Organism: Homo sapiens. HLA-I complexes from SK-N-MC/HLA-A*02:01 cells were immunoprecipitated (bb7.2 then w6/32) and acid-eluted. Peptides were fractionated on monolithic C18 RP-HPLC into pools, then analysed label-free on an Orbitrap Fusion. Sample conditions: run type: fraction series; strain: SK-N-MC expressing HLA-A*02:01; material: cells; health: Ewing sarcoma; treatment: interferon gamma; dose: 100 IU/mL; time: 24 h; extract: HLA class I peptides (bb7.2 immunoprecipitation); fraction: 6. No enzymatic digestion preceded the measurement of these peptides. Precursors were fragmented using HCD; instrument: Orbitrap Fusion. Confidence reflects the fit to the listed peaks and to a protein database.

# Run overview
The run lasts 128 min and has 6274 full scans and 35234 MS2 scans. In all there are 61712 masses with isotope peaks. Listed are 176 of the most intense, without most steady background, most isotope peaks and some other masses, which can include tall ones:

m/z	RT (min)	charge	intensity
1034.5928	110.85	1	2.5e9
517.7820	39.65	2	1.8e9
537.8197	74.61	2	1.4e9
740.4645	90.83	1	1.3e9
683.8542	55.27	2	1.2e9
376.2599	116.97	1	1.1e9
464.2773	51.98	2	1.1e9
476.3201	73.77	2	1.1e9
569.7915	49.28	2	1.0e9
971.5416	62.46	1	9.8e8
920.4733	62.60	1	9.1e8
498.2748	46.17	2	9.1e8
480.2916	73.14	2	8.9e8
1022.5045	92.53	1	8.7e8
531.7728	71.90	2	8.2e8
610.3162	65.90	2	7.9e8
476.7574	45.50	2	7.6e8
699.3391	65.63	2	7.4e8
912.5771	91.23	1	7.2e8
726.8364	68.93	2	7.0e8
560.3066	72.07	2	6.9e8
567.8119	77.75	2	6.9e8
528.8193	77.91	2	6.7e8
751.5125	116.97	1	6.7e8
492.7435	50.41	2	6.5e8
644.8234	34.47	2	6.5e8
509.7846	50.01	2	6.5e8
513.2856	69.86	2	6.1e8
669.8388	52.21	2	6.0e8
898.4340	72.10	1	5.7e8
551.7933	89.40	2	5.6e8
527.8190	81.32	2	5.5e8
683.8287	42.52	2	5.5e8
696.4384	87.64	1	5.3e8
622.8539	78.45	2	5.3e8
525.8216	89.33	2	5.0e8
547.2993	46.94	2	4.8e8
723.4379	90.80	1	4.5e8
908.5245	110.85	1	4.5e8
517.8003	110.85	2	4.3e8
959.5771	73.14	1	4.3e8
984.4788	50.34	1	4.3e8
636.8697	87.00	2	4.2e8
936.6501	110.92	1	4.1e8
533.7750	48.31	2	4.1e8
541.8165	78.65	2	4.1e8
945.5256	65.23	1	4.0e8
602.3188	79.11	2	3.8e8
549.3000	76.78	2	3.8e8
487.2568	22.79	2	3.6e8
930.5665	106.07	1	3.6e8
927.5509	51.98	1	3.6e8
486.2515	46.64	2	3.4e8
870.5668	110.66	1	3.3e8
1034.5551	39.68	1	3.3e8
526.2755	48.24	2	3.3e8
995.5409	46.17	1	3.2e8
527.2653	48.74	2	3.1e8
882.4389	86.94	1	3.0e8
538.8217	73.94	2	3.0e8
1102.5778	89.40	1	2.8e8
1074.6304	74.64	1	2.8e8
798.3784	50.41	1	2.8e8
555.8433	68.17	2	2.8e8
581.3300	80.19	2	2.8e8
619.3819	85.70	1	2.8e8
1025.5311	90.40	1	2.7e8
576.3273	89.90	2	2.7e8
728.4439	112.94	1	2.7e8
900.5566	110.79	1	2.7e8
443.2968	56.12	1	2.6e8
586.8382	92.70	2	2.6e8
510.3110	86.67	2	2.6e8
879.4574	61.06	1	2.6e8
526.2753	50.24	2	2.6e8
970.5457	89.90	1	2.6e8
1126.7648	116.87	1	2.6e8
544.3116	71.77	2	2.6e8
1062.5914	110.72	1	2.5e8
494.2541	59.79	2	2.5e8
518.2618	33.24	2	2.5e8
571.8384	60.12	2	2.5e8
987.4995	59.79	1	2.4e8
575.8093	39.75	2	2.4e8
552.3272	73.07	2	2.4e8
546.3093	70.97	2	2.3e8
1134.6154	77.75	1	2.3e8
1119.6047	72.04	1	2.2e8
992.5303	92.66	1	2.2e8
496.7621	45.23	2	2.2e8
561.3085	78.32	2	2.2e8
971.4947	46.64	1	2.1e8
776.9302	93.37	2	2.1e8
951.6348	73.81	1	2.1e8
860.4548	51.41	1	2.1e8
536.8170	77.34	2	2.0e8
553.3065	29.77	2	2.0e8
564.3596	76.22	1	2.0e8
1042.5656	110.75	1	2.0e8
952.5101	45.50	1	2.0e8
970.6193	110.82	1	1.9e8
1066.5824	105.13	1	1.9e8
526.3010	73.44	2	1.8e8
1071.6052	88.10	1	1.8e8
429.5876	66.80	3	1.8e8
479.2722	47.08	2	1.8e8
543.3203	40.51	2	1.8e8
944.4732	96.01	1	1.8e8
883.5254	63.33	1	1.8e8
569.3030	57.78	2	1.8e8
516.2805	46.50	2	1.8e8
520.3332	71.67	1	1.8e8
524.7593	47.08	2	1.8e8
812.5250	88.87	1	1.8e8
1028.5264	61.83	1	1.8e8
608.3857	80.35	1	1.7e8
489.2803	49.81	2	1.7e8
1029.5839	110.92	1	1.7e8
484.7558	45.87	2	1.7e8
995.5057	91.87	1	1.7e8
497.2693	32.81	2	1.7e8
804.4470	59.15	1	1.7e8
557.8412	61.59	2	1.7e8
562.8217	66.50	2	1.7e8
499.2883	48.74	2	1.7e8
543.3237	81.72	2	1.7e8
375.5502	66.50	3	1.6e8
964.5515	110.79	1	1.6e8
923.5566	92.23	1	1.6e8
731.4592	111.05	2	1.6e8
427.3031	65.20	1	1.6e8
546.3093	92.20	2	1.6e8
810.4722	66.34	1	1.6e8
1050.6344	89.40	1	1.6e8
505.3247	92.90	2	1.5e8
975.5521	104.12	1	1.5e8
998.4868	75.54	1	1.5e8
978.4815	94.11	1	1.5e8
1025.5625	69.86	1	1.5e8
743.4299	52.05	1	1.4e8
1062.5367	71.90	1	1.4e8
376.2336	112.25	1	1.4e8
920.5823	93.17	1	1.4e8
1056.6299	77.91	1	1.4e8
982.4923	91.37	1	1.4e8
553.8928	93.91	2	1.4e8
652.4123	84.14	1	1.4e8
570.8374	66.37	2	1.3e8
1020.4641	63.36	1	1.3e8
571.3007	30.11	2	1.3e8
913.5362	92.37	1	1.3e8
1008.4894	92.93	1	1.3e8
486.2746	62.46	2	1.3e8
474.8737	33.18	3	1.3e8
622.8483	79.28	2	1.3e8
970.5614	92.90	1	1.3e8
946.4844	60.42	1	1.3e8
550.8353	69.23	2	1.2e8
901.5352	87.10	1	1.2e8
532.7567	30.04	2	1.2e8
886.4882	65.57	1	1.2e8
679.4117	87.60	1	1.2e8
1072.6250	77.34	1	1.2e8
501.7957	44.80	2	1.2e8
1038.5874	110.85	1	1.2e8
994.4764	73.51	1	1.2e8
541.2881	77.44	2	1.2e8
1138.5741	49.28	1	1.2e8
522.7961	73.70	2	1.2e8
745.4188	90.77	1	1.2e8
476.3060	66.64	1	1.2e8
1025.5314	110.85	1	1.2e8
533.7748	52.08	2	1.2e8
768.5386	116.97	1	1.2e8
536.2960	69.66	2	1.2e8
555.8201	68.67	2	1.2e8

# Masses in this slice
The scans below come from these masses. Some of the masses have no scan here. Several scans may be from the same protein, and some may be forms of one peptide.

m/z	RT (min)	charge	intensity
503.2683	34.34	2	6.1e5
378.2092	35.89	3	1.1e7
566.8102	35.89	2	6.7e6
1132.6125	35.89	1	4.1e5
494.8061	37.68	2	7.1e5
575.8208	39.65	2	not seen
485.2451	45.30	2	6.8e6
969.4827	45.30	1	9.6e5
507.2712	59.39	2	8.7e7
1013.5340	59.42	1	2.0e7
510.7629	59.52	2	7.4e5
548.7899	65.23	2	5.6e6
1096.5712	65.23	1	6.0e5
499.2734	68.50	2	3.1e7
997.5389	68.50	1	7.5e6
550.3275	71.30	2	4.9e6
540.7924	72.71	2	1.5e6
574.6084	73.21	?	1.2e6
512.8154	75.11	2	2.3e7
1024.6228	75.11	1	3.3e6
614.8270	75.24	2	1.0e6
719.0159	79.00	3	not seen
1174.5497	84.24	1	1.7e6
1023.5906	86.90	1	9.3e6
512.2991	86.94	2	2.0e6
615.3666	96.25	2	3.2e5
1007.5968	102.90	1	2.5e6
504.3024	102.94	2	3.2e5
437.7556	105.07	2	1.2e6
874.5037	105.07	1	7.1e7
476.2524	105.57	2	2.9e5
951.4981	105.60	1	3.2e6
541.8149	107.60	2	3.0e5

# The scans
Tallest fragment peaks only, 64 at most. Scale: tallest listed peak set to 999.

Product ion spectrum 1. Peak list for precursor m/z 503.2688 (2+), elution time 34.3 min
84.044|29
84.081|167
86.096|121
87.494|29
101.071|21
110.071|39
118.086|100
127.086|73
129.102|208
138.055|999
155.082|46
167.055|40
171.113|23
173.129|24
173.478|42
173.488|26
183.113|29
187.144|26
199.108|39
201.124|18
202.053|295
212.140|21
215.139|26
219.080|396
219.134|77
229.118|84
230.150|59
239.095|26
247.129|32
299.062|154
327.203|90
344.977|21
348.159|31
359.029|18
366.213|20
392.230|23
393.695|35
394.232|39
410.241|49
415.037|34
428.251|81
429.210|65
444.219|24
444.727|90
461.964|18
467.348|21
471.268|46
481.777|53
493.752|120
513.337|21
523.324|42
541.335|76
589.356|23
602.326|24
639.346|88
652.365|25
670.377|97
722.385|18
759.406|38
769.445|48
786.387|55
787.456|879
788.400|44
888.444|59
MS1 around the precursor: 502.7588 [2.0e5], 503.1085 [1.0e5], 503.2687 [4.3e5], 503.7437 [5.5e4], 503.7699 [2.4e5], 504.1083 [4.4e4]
Labelled peaks:
118.086,y1 +V
247.129,y2 +E
589.356,y5 +KTI
787.456,y7 +PT
394.232,y7^2
219.080,b2 +AM(ox)
759.406,b7
888.444,b8 +E
444.727,b8^2
229.118,y2-18
769.445,y7-18
155.082,b2-64
471.268,prec-64^2
327.203,int(PTK)
428.251,int(PTKT)
541.335,int(PTKTI)
670.377,int(PTKTIE)
84.044,immonium E-18
84.081,immonium K-17
86.096,immonium L/I
Sequence: AM(ox)PTKTIEV
Confidence in the match: 95%

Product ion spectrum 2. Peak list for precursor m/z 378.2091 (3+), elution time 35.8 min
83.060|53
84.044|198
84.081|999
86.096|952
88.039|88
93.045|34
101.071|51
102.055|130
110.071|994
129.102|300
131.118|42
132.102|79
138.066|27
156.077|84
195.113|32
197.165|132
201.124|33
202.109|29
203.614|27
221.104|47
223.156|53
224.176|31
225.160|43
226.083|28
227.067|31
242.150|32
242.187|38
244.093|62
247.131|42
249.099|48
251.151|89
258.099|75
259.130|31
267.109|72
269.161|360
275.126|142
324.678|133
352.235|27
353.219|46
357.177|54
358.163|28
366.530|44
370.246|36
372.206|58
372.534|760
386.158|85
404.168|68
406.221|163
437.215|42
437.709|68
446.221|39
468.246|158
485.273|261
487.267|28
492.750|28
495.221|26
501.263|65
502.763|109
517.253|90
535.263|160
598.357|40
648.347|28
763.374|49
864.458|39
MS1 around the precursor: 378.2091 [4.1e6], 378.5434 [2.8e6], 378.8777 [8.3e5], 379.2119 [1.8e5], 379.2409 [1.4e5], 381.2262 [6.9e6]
Labelled peaks:
132.102,y1 +L
269.161,y2 +H
406.221,y3 +H
203.614,y3^2
535.263,y4 +E
648.347,y5 +L
324.678,y5^2
763.374,y6 +D
446.221,y7^2 +Q
502.763,y8^2 +I
242.187,b2 +KI
370.246,b3 +Q
485.273,b4 +D
598.357,b5 +L
864.458,b7 +EH
501.263,b8^2 +H
251.151,y2-18
517.253,y4-18
259.130,y4-18^2
437.215,y7-18^2
437.709,y7-17^2
224.176,b2-18
225.160,b2-17
352.235,b3-18
353.219,b3-17
468.246,b4-17
492.750,b8-17^2
372.206,prec-18^3
372.534,prec-17^3
242.150,int(IQ)
244.093,int(QD)
247.131,int(HH-28)
249.099,int(EH-18)
267.109,int(EH)
275.126,int(HH)
357.177,int(IQD)
358.163,int(DLE)
386.158,int(EHH-18)
404.168,int(EHH)
495.221,int(DLEH)
84.044,immonium E-18
84.081,immonium K-17
86.096,immonium L/I
88.039,immonium D
101.071,immonium Q
102.055,immonium E
110.071,immonium H
Sequence: KIQDLEHHL
Confidence in the match: 99%

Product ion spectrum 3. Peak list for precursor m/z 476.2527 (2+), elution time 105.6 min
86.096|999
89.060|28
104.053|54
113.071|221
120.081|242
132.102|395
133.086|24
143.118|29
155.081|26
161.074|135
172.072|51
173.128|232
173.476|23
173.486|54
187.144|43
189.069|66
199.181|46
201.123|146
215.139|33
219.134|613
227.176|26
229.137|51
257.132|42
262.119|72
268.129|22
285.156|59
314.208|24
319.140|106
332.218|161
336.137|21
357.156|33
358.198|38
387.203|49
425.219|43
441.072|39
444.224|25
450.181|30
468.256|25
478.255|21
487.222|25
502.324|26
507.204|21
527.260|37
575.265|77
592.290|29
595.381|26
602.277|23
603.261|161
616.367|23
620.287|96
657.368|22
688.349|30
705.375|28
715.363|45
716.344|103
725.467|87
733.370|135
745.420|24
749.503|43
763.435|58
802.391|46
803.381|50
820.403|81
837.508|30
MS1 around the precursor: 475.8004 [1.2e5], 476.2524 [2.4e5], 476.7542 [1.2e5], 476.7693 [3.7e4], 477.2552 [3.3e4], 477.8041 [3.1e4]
Labelled peaks:
132.102,y1 +I
219.134,y2 +S
332.218,y3 +I
502.324,y5 +GI
616.367,y6 +N
763.435,y7 +F
189.069,b2 +GM
336.137,b3 +F
450.181,b4 +N
507.204,b5 +G
620.287,b6 +I
733.370,b7 +I
820.403,b8 +S
201.123,y2-18
314.208,y3-18
745.420,y7-18
602.277,b6-18
603.261,b6-17
715.363,b7-18
716.344,b7-17
802.391,b8-18
803.381,b8-17
161.074,a2
592.290,a6
705.375,a7
172.072,int(NG)
199.181,int(II-28)
227.176,int(II)
262.119,int(FN)
285.156,int(NGI)
319.140,int(FNG)
86.096,immonium L/I
104.053,immonium M
120.081,immonium F
Sequence: GMFNGIISI
Confidence in the match: 99%

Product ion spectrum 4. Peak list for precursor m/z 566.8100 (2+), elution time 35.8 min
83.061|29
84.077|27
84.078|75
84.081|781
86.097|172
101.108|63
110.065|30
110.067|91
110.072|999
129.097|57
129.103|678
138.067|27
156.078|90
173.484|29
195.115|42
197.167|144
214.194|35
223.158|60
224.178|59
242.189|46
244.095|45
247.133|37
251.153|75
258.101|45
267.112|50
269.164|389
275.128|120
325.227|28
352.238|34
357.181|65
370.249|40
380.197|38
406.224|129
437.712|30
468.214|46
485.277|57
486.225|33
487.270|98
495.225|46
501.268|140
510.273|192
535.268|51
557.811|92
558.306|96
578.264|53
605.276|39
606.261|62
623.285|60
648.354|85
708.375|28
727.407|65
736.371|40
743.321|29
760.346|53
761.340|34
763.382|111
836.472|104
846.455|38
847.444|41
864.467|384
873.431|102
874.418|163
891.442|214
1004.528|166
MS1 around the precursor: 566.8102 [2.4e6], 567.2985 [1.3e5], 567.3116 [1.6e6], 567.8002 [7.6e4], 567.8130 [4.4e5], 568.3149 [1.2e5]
Same neutral mass as scan 2, at another charge and at about the same time. Recurring here: that scan's b4, b7, b8^2, y2, y3, y4, y5 and y6.
Labelled peaks:
269.164,y2 +HL
406.224,y3 +H
535.268,y4 +E
648.354,y5 +L
763.382,y6 +D
891.442,y7 +Q
1004.528,y8 +I
242.189,b2 +KI
370.249,b3 +Q
485.277,b4 +D
727.407,b6 +LE
864.467,b7 +H
501.268,b8^2 +H
251.153,y2-18
873.431,y7-18
874.418,y7-17
437.712,y7-17^2
224.178,b2-18
352.238,b3-18
846.455,b7-18
847.444,b7-17
101.108,a1
214.194,a2
836.472,a7
557.811,prec-18^2
558.306,prec-17^2
244.095,int(QD)
247.133,int(HH-28)
267.112,int(EH)
275.128,int(HH)
357.181,int(IQD)
380.197,int(LEH)
486.225,int(QDLE)
495.225,int(DLEH)
84.081,immonium K-17
86.097,immonium L/I
110.072,immonium H
Sequence: KIQDLEHHL
Confidence in the match: 99%

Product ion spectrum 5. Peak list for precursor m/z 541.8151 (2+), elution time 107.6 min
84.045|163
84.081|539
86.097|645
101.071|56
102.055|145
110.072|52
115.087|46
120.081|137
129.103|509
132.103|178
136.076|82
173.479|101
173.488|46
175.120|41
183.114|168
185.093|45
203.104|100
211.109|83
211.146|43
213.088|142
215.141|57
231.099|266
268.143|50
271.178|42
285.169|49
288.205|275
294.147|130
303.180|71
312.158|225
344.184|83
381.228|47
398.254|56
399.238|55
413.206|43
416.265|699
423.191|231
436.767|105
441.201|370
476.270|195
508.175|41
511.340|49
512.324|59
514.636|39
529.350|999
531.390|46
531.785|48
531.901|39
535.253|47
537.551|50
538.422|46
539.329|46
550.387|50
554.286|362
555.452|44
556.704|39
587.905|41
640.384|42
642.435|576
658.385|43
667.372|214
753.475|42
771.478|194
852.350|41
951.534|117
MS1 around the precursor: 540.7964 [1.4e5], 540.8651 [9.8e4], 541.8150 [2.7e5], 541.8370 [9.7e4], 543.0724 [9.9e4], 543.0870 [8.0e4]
Labelled peaks:
132.103,y1 +L
288.205,y2 +R
416.265,y3 +Q
529.350,y4 +L
642.435,y5 +L
771.478,y6 +E
436.767,y7^2 +T
211.109,b2 +(pyro)-QV
312.158,b3 +T
441.201,b4 +E
554.286,b5 +L
667.372,b6 +L
951.534,b8 +QR
476.270,b8^2
271.178,y2-17
398.254,y3-18
399.238,y3-17
511.340,y4-18
512.324,y4-17
753.475,y6-18
294.147,b3-18
423.191,b4-18
84.045,a1
183.114,a2
413.206,a4
203.104,int(TE-28)
213.088,int(TE-18)
231.099,int(TE)
285.169,int(QR)
344.184,int(TEL)
86.097,immonium L/I
101.071,immonium Q
102.055,immonium E
Sequence: (pyro)-QVTELLQRL
Confidence in the match: 99%

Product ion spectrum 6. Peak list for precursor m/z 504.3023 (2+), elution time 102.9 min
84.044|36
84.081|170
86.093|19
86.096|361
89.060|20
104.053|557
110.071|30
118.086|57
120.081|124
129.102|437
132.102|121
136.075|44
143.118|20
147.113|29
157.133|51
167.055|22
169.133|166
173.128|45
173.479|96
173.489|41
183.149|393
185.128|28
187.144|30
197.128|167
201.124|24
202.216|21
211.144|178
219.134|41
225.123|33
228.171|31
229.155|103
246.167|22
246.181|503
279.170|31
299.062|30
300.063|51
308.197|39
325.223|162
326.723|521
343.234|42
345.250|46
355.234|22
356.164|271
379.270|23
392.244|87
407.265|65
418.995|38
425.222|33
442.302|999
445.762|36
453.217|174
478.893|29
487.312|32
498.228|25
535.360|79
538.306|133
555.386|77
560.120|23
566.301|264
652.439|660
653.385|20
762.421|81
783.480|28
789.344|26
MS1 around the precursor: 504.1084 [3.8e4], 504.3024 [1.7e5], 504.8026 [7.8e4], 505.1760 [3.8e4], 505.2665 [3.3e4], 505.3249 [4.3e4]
Labelled peaks:
118.086,y1 +V
246.181,y2 +K
345.250,y3 +V
442.302,y4 +P
555.386,y5 +L
652.439,y6 +P
326.723,y6^2
783.480,y7 +M
392.244,y7^2
225.123,b2 +(pyro)-QL
356.164,b3 +M
453.217,b4 +P
566.301,b5 +L
762.421,b7 +PV
445.762,b8^2 +K
228.171,y2-18
229.155,y2-17
84.044,a1
197.128,a2
425.222,a4
538.306,a5
183.149,int(PL-28)
211.144,int(PL)
308.197,int(PLP)
325.223,int(PVK)
407.265,int(PLPV)
535.360,int(PLPVK)
84.081,immonium K-17
86.096,immonium L/I
104.053,immonium M
Sequence: (pyro)-QLMPLPVKV
Confidence in the match: 99%

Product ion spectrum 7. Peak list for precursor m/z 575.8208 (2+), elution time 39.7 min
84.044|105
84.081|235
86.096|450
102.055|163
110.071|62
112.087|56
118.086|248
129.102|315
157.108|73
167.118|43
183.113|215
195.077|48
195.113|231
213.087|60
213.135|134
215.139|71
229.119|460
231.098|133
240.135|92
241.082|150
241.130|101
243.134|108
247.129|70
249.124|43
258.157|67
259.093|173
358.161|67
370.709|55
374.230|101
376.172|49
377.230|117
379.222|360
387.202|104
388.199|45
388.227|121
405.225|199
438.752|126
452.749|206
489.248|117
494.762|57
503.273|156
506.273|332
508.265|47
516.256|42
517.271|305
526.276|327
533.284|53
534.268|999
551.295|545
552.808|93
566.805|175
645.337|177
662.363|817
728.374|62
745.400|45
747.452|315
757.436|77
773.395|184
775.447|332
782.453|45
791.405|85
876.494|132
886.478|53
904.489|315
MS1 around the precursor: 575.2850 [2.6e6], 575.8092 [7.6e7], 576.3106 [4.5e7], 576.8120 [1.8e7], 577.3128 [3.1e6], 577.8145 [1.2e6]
Labelled peaks: nothing assigned
Sequence: not identified
Some peaks fit a peptide that may have been co-isolated: RTFEKIEEV, charge 2, m/z 575.81; its peaks: y1 118.086, y2 247.129, b2 258.157, y3 376.172, b3 405.225, b4 534.268, b5 662.363, b6 775.447, b7 904.489

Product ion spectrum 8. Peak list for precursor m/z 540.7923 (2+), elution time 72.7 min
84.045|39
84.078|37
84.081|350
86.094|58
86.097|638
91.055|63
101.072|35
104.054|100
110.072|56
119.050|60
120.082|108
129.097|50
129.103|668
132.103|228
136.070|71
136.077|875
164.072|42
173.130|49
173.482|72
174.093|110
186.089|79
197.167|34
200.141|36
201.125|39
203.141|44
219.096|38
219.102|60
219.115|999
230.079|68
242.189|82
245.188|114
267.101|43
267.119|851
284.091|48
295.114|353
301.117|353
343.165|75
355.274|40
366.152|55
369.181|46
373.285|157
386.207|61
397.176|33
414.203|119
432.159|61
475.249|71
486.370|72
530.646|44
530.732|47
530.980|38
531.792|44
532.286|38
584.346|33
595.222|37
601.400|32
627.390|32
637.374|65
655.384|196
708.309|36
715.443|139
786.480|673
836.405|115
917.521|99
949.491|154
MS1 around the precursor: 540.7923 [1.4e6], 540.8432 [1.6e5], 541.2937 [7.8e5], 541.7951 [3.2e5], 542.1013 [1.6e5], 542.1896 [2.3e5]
Labelled peaks:
132.103,y1 +L
245.188,y2 +L
373.285,y3 +K
486.370,y4 +L
601.400,y5 +D
715.443,y6 +N
786.480,y7 +A
917.521,y8 +M
295.114,b2 +YM
366.152,b3 +A
595.222,b5 +ND
708.309,b6 +L
836.405,b7 +K
949.491,b8 +L
475.249,b8^2
355.274,y3-18
267.119,a2
531.792,prec-18^2
532.286,prec-17^2
186.089,int(AN)
230.079,int(ND)
242.189,int(LK)
301.117,int(AND)
343.165,int(NDL)
414.203,int(ANDL)
432.159,int(MAND)
84.081,immonium K-17
86.097,immonium L/I
104.054,immonium M
136.077,immonium Y
Sequence: YMANDLKLL
Confidence in the match: 99%

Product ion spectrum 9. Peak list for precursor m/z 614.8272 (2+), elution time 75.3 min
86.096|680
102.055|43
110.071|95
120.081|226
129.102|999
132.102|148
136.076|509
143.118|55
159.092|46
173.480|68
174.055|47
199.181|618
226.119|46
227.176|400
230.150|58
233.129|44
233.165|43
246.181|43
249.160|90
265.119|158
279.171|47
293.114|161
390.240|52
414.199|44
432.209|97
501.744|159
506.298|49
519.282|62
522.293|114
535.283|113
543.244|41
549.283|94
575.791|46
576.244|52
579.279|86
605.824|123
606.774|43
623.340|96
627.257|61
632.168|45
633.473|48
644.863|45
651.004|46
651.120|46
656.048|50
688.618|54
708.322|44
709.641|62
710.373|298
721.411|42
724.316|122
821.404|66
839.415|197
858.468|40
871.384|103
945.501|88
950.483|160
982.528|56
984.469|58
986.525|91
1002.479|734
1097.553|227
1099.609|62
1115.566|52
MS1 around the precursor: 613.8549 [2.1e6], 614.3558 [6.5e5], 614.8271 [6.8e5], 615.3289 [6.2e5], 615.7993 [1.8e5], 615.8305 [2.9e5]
Labelled peaks:
132.102,y1 +L
279.171,y2 +F
522.293,y4 +KD
623.340,y5 +T
710.373,y6 +S
839.415,y7 +E
1002.479,y8 +Y
501.744,y8^2
1115.566,y9 +L
227.176,b2 +LL
390.240,b3 +Y
519.282,b4 +E
950.483,b8
1097.553,b9 +F
549.283,b9^2
821.404,y7-18
984.469,y8-18
199.181,a2
605.824,prec-18^2
230.150,int(TK)
265.119,int(YE-28)
293.114,int(YE)
432.209,int(STKD)
86.096,immonium L/I
102.055,immonium E
120.081,immonium F
136.076,immonium Y
Sequence: LLYESTKDFL
Confidence in the match: 99%

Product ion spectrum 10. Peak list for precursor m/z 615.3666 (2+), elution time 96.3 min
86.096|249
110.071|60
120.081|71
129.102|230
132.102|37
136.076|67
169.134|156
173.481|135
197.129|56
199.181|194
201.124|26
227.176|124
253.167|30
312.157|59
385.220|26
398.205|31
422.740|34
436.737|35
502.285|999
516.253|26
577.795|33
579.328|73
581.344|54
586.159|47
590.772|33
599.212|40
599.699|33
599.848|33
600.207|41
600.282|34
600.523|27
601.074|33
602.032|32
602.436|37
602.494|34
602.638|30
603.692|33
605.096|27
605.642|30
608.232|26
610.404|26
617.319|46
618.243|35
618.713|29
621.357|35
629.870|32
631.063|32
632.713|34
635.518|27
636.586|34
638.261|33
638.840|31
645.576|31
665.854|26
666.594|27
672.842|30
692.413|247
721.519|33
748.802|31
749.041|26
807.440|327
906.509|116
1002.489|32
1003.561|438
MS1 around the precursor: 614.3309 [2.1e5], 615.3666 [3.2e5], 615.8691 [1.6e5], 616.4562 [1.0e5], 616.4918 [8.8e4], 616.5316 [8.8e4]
Labelled peaks:
132.102,y1 +L
579.328,y4 +RQY
692.413,y5 +I
807.440,y6 +D
906.509,y7 +V
1003.561,y8 +P
502.285,y8^2
227.176,b2 +LL
199.181,a2
169.134,int(PV-28)
197.129,int(PV)
312.157,int(PVD)
385.220,int(DIR)
581.344,int(PVDIR)
86.096,immonium L/I
136.076,immonium Y
Sequence: LLPVDIRQYL
Confidence in the match: 99%

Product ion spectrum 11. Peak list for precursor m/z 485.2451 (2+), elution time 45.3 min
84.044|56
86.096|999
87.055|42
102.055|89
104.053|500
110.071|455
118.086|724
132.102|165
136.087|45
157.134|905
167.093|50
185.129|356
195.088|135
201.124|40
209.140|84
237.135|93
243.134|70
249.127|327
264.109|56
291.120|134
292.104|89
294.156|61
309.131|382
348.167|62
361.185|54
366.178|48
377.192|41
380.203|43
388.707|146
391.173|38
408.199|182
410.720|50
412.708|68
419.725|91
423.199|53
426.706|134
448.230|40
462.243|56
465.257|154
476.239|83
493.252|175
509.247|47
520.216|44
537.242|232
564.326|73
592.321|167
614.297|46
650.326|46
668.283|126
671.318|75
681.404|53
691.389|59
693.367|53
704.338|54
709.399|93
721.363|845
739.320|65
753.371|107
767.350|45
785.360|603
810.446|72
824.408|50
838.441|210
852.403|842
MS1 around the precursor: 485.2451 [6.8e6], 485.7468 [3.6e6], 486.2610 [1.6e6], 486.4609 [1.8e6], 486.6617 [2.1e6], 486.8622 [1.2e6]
Labelled peaks:
118.086,y1 +V
249.127,y2 +M
614.297,y5 +HVE
671.318,y6 +G
785.360,y7 +N
185.129,b2 +AL
493.252,b5 +NGH
592.321,b6 +V
721.363,b7 +E
361.185,b7^2
852.403,b8 +M
426.706,b8^2
767.350,y7-18
704.338,b7-17
157.134,a2
465.257,a5
564.326,a6
693.367,a7
824.408,a8
476.239,prec-18^2
167.093,int(GH-28)
195.088,int(GH)
209.140,int(HV-28)
237.135,int(HV)
294.156,int(GHV)
309.131,int(NGH)
348.167,int(HVE-18)
366.178,int(HVE)
408.199,int(NGHV)
423.199,int(GHVE)
84.044,immonium E-18
86.096,immonium L/I
87.055,immonium N
102.055,immonium E
104.053,immonium M
110.071,immonium H
Sequence: ALNGHVEMV
Confidence in the match: 99%

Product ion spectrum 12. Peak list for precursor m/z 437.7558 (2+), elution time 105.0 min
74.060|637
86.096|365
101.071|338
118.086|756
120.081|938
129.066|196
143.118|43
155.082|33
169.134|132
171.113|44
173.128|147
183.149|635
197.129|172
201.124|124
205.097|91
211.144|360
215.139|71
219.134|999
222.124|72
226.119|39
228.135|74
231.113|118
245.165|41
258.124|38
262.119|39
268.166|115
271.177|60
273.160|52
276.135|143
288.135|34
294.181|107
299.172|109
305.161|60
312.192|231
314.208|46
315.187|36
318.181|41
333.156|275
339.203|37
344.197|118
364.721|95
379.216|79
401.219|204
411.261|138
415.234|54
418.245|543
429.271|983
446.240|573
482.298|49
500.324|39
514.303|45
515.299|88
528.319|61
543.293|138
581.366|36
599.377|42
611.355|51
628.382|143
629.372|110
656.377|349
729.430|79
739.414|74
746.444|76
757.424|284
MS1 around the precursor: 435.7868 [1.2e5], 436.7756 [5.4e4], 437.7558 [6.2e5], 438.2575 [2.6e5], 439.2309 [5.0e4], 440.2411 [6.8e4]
Labelled peaks:
118.086,y1 +V
219.134,y2 +T
429.271,y4 +PI
599.377,y6 +GL
746.444,y7 +F
129.066,b2 +GA
276.135,b3 +F
333.156,b4 +G
446.240,b5 +L
543.293,b6 +P
656.377,b7 +I
757.424,b8 +T
201.124,y2-18
314.208,y3-18
411.261,y4-18
581.366,y6-18
258.124,b3-18
739.414,b8-18
101.071,a2
305.161,a4
418.245,a5
515.299,a6
628.382,a7
729.430,a8
143.118,int(GL-28)
171.113,int(GL)
183.149,int(LP-28)
197.129,int(IT-18)
205.097,int(FG)
211.144,int(LP)
215.139,int(IT)
268.166,int(GLP)
294.181,int(PIT-18)
312.192,int(PIT)
318.181,int(FGL)
415.234,int(FGLP)
74.060,immonium T
86.096,immonium L/I
120.081,immonium F
Sequence: GAFGLPITV
Confidence in the match: 99%

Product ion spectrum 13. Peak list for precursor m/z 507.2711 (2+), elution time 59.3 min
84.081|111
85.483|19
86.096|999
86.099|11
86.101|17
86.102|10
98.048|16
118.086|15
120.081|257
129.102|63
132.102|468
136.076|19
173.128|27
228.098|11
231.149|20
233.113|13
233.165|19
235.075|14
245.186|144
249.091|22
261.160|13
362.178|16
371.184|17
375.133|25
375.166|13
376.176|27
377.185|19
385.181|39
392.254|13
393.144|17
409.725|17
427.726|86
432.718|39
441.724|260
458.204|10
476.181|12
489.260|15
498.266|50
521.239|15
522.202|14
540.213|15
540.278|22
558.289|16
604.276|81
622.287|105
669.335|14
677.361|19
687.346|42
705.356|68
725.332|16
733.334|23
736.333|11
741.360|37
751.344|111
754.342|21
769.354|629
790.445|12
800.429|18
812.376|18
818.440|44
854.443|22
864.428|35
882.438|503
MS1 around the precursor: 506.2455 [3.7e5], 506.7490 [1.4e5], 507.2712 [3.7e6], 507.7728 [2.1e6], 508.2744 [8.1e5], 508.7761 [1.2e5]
Labelled peaks:
132.102,y1 +L
245.186,y2 +L
392.254,y3 +F
377.185,b3 +KTM(ox)
521.239,b5 +SG
622.287,b6 +T
769.354,b7 +F
385.181,b7^2
882.438,b8 +L
441.724,b8^2
558.289,b6-64
604.276,b6-18
705.356,b7-64
751.344,b7-18
376.176,b7-18^2
818.440,b8-64
864.428,b8-18
432.718,b8-18^2
741.360,a7
854.443,a8
498.266,prec-18^2
233.165,int(FL-28)
235.075,int(M(ox)S)
249.091,int(TM(ox))
261.160,int(FL)
393.144,int(TM(ox)SG)
84.081,immonium K-17
86.096,immonium L/I
120.081,immonium F
Sequence: KTM(ox)SGTFLL
Confidence in the match: 99%

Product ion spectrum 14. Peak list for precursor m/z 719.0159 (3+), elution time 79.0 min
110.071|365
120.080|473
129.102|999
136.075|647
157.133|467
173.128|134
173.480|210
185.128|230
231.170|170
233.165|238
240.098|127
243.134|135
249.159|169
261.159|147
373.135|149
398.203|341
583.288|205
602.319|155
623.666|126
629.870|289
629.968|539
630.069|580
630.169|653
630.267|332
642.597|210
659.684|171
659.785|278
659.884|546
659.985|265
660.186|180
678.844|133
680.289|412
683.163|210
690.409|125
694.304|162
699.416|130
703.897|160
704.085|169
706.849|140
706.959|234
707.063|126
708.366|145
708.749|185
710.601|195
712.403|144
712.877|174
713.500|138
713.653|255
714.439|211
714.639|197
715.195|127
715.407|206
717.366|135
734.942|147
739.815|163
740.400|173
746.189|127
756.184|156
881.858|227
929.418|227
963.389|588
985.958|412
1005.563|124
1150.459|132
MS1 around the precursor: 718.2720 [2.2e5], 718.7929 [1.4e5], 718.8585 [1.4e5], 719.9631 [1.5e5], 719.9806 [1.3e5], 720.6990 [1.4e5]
Labelled peaks: nothing assigned
Sequence: unknown

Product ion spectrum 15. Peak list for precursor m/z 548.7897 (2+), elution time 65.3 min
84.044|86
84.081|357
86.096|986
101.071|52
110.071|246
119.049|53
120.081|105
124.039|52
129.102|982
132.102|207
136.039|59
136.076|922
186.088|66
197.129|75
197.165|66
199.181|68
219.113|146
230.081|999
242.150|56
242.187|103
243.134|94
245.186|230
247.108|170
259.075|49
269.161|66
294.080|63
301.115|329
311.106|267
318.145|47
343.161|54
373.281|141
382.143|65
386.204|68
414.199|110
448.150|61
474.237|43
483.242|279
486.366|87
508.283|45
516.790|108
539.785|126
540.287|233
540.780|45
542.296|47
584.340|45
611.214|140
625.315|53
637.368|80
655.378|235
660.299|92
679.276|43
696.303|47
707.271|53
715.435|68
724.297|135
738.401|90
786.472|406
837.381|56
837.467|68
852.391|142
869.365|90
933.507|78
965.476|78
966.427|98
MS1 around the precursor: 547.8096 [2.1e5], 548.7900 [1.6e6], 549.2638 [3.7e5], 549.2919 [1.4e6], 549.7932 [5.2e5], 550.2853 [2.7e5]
Compared with scan 8, this peptide measures about 15.99 Da heavier. Recurring here: scan 8's y1, y2, y3, y4, y6 and y7. Moved by the same mass: that scan's b2 to 311.106, b3 to 382.143, b5 to 611.214, b6 to 724.297, b7 to 852.391.
Labelled peaks:
132.102,y1 +L
245.186,y2 +L
373.281,y3 +K
486.366,y4 +L
715.435,y6 +ND
786.472,y7 +A
933.507,y8 +M(ox)
311.106,b2 +YM(ox)
382.143,b3 +A
611.214,b5 +ND
724.297,b6 +L
852.391,b7 +K
965.476,b8 +L
483.242,b8^2
247.108,b2-64
318.145,b3-64
660.299,b6-64
707.271,b6-17
474.237,b8-18^2
696.303,a6
516.790,prec-64^2
539.785,prec-18^2
186.088,int(AN)
242.187,int(LK)
301.115,int(AND)
343.161,int(NDL)
414.199,int(ANDL)
448.150,int(M(ox)AND)
84.081,immonium K-17
86.096,immonium L/I
136.076,immonium Y
Sequence: YM(ox)ANDLKLL
Confidence in the match: 99%

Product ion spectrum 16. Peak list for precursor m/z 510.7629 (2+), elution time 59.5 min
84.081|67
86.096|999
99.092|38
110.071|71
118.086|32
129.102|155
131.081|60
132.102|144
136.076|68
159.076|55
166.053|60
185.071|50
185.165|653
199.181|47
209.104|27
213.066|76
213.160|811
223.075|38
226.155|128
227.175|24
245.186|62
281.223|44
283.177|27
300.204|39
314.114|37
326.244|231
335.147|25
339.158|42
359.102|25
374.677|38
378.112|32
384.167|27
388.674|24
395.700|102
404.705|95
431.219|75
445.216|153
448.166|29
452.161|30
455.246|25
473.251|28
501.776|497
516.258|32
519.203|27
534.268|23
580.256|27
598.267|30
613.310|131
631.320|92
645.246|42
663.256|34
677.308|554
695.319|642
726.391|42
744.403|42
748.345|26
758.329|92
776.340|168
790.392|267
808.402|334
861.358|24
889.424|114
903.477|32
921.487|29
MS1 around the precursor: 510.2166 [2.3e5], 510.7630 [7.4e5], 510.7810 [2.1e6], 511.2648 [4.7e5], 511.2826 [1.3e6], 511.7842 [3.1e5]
Labelled peaks:
132.102,y1 +L
245.186,y2 +L
448.166,b3 +YM(ox)H
519.203,b4 +A
663.256,b6 +GS
776.340,b7 +L
388.674,b7^2
889.424,b8 +L
445.216,b8^2
227.175,y2-18
384.167,b3-64
645.246,b6-18
758.329,b7-18
748.345,a7
86.096,immonium L/I
110.071,immonium H
136.076,immonium Y
Sequence: YM(ox)HAGSLLL
Confidence in the match: 99%

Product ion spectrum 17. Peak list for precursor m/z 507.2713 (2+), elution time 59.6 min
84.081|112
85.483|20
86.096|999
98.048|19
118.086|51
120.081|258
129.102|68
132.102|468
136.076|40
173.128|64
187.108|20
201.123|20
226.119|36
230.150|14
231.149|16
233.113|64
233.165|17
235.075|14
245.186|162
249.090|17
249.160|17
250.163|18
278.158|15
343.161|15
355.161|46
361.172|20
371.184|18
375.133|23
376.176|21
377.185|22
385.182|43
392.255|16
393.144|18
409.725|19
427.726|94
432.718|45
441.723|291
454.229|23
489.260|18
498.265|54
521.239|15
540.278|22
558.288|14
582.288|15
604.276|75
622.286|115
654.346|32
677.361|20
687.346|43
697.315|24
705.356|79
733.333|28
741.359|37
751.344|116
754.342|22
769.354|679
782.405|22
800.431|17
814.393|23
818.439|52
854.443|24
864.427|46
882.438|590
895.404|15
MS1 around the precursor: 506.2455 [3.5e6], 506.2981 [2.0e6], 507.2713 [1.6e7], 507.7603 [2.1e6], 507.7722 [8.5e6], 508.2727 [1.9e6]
The same precursor as scan 13 and at about the same time. The peaks in common include that scan's b6, b7, b7^2, b8, b8^2, y1, y2 and y3.
Labelled peaks:
132.102,y1 +L
245.186,y2 +L
392.255,y3 +F
230.150,b2 +KT
377.185,b3 +M(ox)
521.239,b5 +SG
622.286,b6 +T
769.354,b7 +F
385.182,b7^2
882.438,b8 +L
441.723,b8^2
558.288,b6-64
604.276,b6-18
705.356,b7-64
751.344,b7-18
376.176,b7-18^2
818.439,b8-64
864.427,b8-18
432.718,b8-18^2
741.359,a7
854.443,a8
498.265,prec-18^2
235.075,int(M(ox)S)
249.090,int(TM(ox))
393.144,int(TM(ox)SG)
84.081,immonium K-17
86.096,immonium L/I
120.081,immonium F
Sequence: KTM(ox)SGTFLL
Confidence in the match: 99%
Probably mixed in: SLPQEVQDV, charge 2, m/z 507.76; its peaks: y1 118.086, b2 201.123, y2 233.113, y3 361.172, b6 654.346, b7 782.405, y7 814.393

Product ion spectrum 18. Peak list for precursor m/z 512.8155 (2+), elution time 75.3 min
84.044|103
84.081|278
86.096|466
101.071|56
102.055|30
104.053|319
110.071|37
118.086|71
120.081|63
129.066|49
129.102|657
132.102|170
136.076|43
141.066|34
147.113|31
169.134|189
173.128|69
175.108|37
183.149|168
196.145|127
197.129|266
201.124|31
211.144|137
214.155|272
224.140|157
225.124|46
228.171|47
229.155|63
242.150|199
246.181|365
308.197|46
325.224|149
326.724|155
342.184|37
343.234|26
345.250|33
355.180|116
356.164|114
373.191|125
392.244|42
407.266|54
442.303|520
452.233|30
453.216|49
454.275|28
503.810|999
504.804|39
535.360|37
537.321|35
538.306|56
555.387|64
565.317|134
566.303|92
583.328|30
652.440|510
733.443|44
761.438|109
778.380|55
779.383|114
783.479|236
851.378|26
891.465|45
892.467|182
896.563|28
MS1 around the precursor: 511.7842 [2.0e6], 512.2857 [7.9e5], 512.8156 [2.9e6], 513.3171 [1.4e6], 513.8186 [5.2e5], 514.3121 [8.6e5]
Against scan 6, the neutral mass is about 17.03 Da heavier. Shared peaks include that scan's y2, y3, y4, y5, y6, y6^2, y7 and y7^2. Shifted by that mass, divided by the ion's charge: scan 6's b2 to 242.150, b3 to 373.191, b5 to 583.328, b8^2 to 454.275.
Labelled peaks:
118.086,y1 +V
246.181,y2 +K
345.250,y3 +V
442.303,y4 +P
555.387,y5 +L
652.440,y6 +P
326.724,y6^2
783.479,y7 +M
392.244,y7^2
896.563,y8 +L
242.150,b2 +QL
373.191,b3 +M
583.328,b5 +PL
454.275,b8^2 +PVK
228.171,y2-18
229.155,y2-17
224.140,b2-18
225.124,b2-17
355.180,b3-18
356.164,b3-17
452.233,b4-18
453.216,b4-17
565.317,b5-18
566.303,b5-17
761.438,b7-18
101.071,a1
214.155,a2
503.810,prec-18^2
169.134,int(PV-28)
183.149,int(PL-28)
197.129,int(PV)
211.144,int(PL)
308.197,int(PLP)
325.224,int(PVK)
342.184,int(LMP)
407.266,int(PLPV)
535.360,int(PLPVK)
84.044,immonium Q-17
84.081,immonium K-17
86.096,immonium L/I
104.053,immonium M
Sequence: QLMPLPVKV
Confidence in the match: 99%

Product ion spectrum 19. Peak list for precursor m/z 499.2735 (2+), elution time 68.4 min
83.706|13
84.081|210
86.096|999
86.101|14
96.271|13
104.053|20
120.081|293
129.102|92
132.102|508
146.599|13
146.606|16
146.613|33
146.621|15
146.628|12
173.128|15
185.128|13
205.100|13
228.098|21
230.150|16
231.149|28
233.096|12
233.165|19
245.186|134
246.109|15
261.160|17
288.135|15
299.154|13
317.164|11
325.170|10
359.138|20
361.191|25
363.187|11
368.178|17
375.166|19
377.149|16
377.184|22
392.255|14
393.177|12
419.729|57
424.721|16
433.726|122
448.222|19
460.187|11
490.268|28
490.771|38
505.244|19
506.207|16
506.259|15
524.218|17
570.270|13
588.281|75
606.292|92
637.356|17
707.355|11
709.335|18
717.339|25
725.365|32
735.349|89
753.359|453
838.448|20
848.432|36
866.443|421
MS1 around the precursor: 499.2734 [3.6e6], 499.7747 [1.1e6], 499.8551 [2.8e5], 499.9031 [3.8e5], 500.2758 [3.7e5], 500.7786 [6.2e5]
Relative to scan 13, the neutral mass is about 16.00 Da lighter. Recurring here: scan 13's y1, y2 and y3. Moved by the same mass, divided by the ion's charge: that scan's b3 to 361.191, b5 to 505.244, b6 to 606.292, b7 to 753.359, b7^2 to 377.184.
Labelled peaks:
132.102,y1 +L
245.186,y2 +L
392.255,y3 +F
637.356,y6 +SGT
230.150,b2 +KT
361.191,b3 +M
448.222,b4 +S
505.244,b5 +G
606.292,b6 +T
753.359,b7 +F
377.184,b7^2
866.443,b8 +L
433.726,b8^2
588.281,b6-18
735.349,b7-18
368.178,b7-18^2
848.432,b8-18
424.721,b8-18^2
725.365,a7
838.448,a8
490.268,prec-18^2
205.100,int(TM-28)
228.098,int(SGT-18)
233.096,int(TM)
233.165,int(FL-28)
246.109,int(SGT)
261.160,int(FL)
377.149,int(TMSG)
393.177,int(SGTF)
84.081,immonium K-17
86.096,immonium L/I
104.053,immonium M
120.081,immonium F
Sequence: KTMSGTFLL
Confidence in the match: 99%

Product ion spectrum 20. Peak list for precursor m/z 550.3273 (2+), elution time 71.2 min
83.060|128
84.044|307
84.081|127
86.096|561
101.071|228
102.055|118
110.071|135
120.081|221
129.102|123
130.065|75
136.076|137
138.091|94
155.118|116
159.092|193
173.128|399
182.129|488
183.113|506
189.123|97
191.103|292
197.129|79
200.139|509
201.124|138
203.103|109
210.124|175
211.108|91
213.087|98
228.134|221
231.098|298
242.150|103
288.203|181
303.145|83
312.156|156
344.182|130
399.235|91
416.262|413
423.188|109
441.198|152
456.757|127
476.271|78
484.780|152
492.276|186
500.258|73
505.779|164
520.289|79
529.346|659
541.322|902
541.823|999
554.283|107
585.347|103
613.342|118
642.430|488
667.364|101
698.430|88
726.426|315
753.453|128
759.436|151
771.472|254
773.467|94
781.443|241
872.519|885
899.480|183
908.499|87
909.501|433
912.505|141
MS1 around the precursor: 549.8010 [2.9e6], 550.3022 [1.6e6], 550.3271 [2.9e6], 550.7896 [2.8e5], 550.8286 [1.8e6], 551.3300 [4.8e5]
Against scan 5, this peptide measures about 17.02 Da heavier. The peaks in common include scan 5's y2, y3, y4, y5 and y6. Moved by the same mass, divided by the ion's charge: that scan's b2 to 228.134, b8^2 to 484.780.
Labelled peaks:
288.203,y2 +RL
416.262,y3 +Q
529.346,y4 +L
642.430,y5 +L
771.472,y6 +E
872.519,y7 +T
228.134,b2 +QV
484.780,b8^2
399.235,y3-17
210.124,b2-18
211.108,b2-17
312.156,b3-17
441.198,b4-17
554.283,b5-17
667.364,b6-17
476.271,b8-17^2
101.071,a1
200.139,a2
541.322,prec-18^2
173.128,int(VT-28)
183.113,int(VT-18)
201.124,int(VT)
203.103,int(TE-28)
213.087,int(TE-18)
231.098,int(TE)
242.150,int(LQ)
344.182,int(TEL)
84.044,immonium E-18
86.096,immonium L/I
102.055,immonium E
541.823,prec-18^2 M+1
Sequence: QVTELLQRL
Confidence in the match: 99%
Probably mixed in: RQTNIIWAV, charge 2, m/z 550.82; its peaks: y2 189.123, b4 500.258, b5 613.342, b6 726.426, b7 912.505

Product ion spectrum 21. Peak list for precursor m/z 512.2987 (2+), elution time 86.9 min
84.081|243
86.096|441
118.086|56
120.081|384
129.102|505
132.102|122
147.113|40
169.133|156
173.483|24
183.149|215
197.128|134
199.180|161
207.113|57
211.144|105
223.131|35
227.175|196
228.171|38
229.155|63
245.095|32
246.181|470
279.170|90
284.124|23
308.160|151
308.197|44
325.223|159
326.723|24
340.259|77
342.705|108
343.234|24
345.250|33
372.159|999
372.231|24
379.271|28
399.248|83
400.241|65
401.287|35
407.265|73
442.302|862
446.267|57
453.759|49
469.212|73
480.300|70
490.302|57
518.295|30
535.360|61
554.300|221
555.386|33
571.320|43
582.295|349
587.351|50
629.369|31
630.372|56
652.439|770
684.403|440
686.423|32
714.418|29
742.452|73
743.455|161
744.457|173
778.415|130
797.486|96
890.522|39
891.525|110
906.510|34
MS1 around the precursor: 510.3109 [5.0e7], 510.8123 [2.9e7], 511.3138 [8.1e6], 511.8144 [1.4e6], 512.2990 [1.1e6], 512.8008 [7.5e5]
Compared with scan 6, this peptide measures about 15.99 Da heavier. Recurring here: scan 6's y1, y2, y3, y4, y5, y6 and y6^2. Shifted by that mass, divided by the ion's charge: that scan's b3 to 372.159, b4 to 469.212, b5 to 582.295, b7 to 778.415, b8^2 to 453.759.
Labelled peaks:
118.086,y1 +V
246.181,y2 +K
345.250,y3 +V
442.302,y4 +P
555.386,y5 +L
652.439,y6 +P
326.723,y6^2
400.241,y7^2 +M(ox)
372.159,b3 +(pyro)-QLM(ox)
469.212,b4 +P
582.295,b5 +L
778.415,b7 +PV
906.510,b8 +K
453.759,b8^2
228.171,y2-18
229.155,y2-17
207.113,b2-18
308.160,b3-64
518.295,b5-64
714.418,b7-64
197.128,a2
554.300,a5
480.300,prec-64^2
183.149,int(PL-28)
211.144,int(PL)
245.095,int(M(ox)P)
308.197,int(PLP)
325.223,int(PVK)
407.265,int(PLPV)
535.360,int(PLPVK)
84.081,immonium K-17
86.096,immonium L/I
Sequence: (pyro)-QLM(ox)PLPVKV
Confidence in the match: 99%

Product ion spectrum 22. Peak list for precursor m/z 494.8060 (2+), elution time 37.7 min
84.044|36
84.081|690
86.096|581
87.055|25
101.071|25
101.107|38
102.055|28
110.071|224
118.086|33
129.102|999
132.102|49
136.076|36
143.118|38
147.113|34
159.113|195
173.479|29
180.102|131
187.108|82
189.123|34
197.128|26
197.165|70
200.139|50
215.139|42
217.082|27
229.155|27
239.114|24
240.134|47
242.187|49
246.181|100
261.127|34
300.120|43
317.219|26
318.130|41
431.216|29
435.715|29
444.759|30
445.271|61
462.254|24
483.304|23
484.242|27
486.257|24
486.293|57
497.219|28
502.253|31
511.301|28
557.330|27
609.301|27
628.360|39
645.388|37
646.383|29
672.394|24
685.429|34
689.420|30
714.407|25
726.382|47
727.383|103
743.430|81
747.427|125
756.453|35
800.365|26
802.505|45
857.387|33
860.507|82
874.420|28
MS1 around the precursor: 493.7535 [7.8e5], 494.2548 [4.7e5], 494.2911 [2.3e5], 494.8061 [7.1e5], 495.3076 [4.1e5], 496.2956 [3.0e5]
Labelled peaks:
118.086,y1 +V
246.181,y2 +K
317.219,y3 +A
646.383,y6 +SEL
747.427,y7 +T
860.507,y8 +I
242.187,b2 +KI
672.394,b6
743.430,b7 +A
229.155,y2-17
628.360,y6-18
101.107,a1
486.293,prec-17^2
300.120,int(TSE-18)
318.130,int(TSE)
431.216,int(ITSE)
84.044,immonium E-18
84.081,immonium K-17
86.096,immonium L/I
102.055,immonium E
Sequence: KITSELAKV
Confidence in the match: 99%

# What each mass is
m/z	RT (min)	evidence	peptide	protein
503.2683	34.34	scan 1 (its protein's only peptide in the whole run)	AM(ox)PTKTIEV	MRPL48 (rests on one peptide)
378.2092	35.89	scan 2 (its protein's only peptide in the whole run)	KIQDLEHHL	RABGAP1 (rests on one peptide)
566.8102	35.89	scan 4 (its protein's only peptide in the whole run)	KIQDLEHHL	RABGAP1 (rests on one peptide)
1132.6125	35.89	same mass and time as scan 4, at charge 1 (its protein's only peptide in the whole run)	KIQDLEHHL	RABGAP1 (rests on one peptide)
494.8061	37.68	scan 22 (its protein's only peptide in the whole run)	KITSELAKV	LARP1B (rests on one peptide)
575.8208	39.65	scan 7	unlabelled	-
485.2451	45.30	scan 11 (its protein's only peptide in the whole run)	ALNGHVEMV	ANKRD44 (rests on one peptide)
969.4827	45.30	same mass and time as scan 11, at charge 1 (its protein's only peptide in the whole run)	ALNGHVEMV	ANKRD44 (rests on one peptide)
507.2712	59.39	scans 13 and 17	KTM(ox)SGTFLL	STAT2
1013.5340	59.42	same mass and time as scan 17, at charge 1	KTM(ox)SGTFLL	STAT2
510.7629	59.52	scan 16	YM(ox)HAGSLLL	RANBP2 (or a close relative)
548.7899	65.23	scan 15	YM(ox)ANDLKLL	GSTK1
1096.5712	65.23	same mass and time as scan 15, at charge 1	YM(ox)ANDLKLL	GSTK1
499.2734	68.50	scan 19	KTMSGTFLL	STAT2
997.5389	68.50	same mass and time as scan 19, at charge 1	KTMSGTFLL	STAT2
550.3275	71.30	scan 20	QVTELLQRL	STAT2
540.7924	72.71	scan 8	YMANDLKLL	GSTK1
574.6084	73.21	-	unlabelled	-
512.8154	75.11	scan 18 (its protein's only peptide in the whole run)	QLMPLPVKV	HERC5 (rests on one peptide)
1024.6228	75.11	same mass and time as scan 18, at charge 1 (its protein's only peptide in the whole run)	QLMPLPVKV	HERC5 (rests on one peptide)
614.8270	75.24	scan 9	LLYESTKDFL	CCDC77
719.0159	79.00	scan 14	unlabelled	-
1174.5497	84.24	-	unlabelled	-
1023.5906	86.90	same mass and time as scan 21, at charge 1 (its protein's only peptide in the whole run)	(pyro)-QLM(ox)PLPVKV	HERC5 (rests on one peptide)
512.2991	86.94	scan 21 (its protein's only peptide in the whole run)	(pyro)-QLM(ox)PLPVKV	HERC5 (rests on one peptide)
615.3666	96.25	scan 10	LLPVDIRQYL	STAT2
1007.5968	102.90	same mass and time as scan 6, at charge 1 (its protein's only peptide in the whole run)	(pyro)-QLMPLPVKV	HERC5 (rests on one peptide)
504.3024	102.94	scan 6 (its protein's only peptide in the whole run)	(pyro)-QLMPLPVKV	HERC5 (rests on one peptide)
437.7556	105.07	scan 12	GAFGLPITV	GSTK1
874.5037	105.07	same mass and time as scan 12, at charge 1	GAFGLPITV	GSTK1
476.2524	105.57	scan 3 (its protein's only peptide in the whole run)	GMFNGIISI	IFT122 (rests on one peptide)
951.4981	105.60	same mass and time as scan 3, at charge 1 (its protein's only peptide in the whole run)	GMFNGIISI	IFT122 (rests on one peptide)
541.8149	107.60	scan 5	(pyro)-QVTELLQRL	STAT2

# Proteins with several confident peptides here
- Scans 5, 10, 13, 17, 19 and 20: 3 peptides of Signal transducer and activator of transcription 2 (STAT2, P52630). These scans cover residues 26-35, 303-311 and 592-600 of its 851 residues.
- Scans 8, 12 and 15: 2 peptides of Glutathione S-transferase kappa 1 (GSTK1, Q9Y2Q3). These scans cover residues 65-73 and 179-187 of its 226 residues.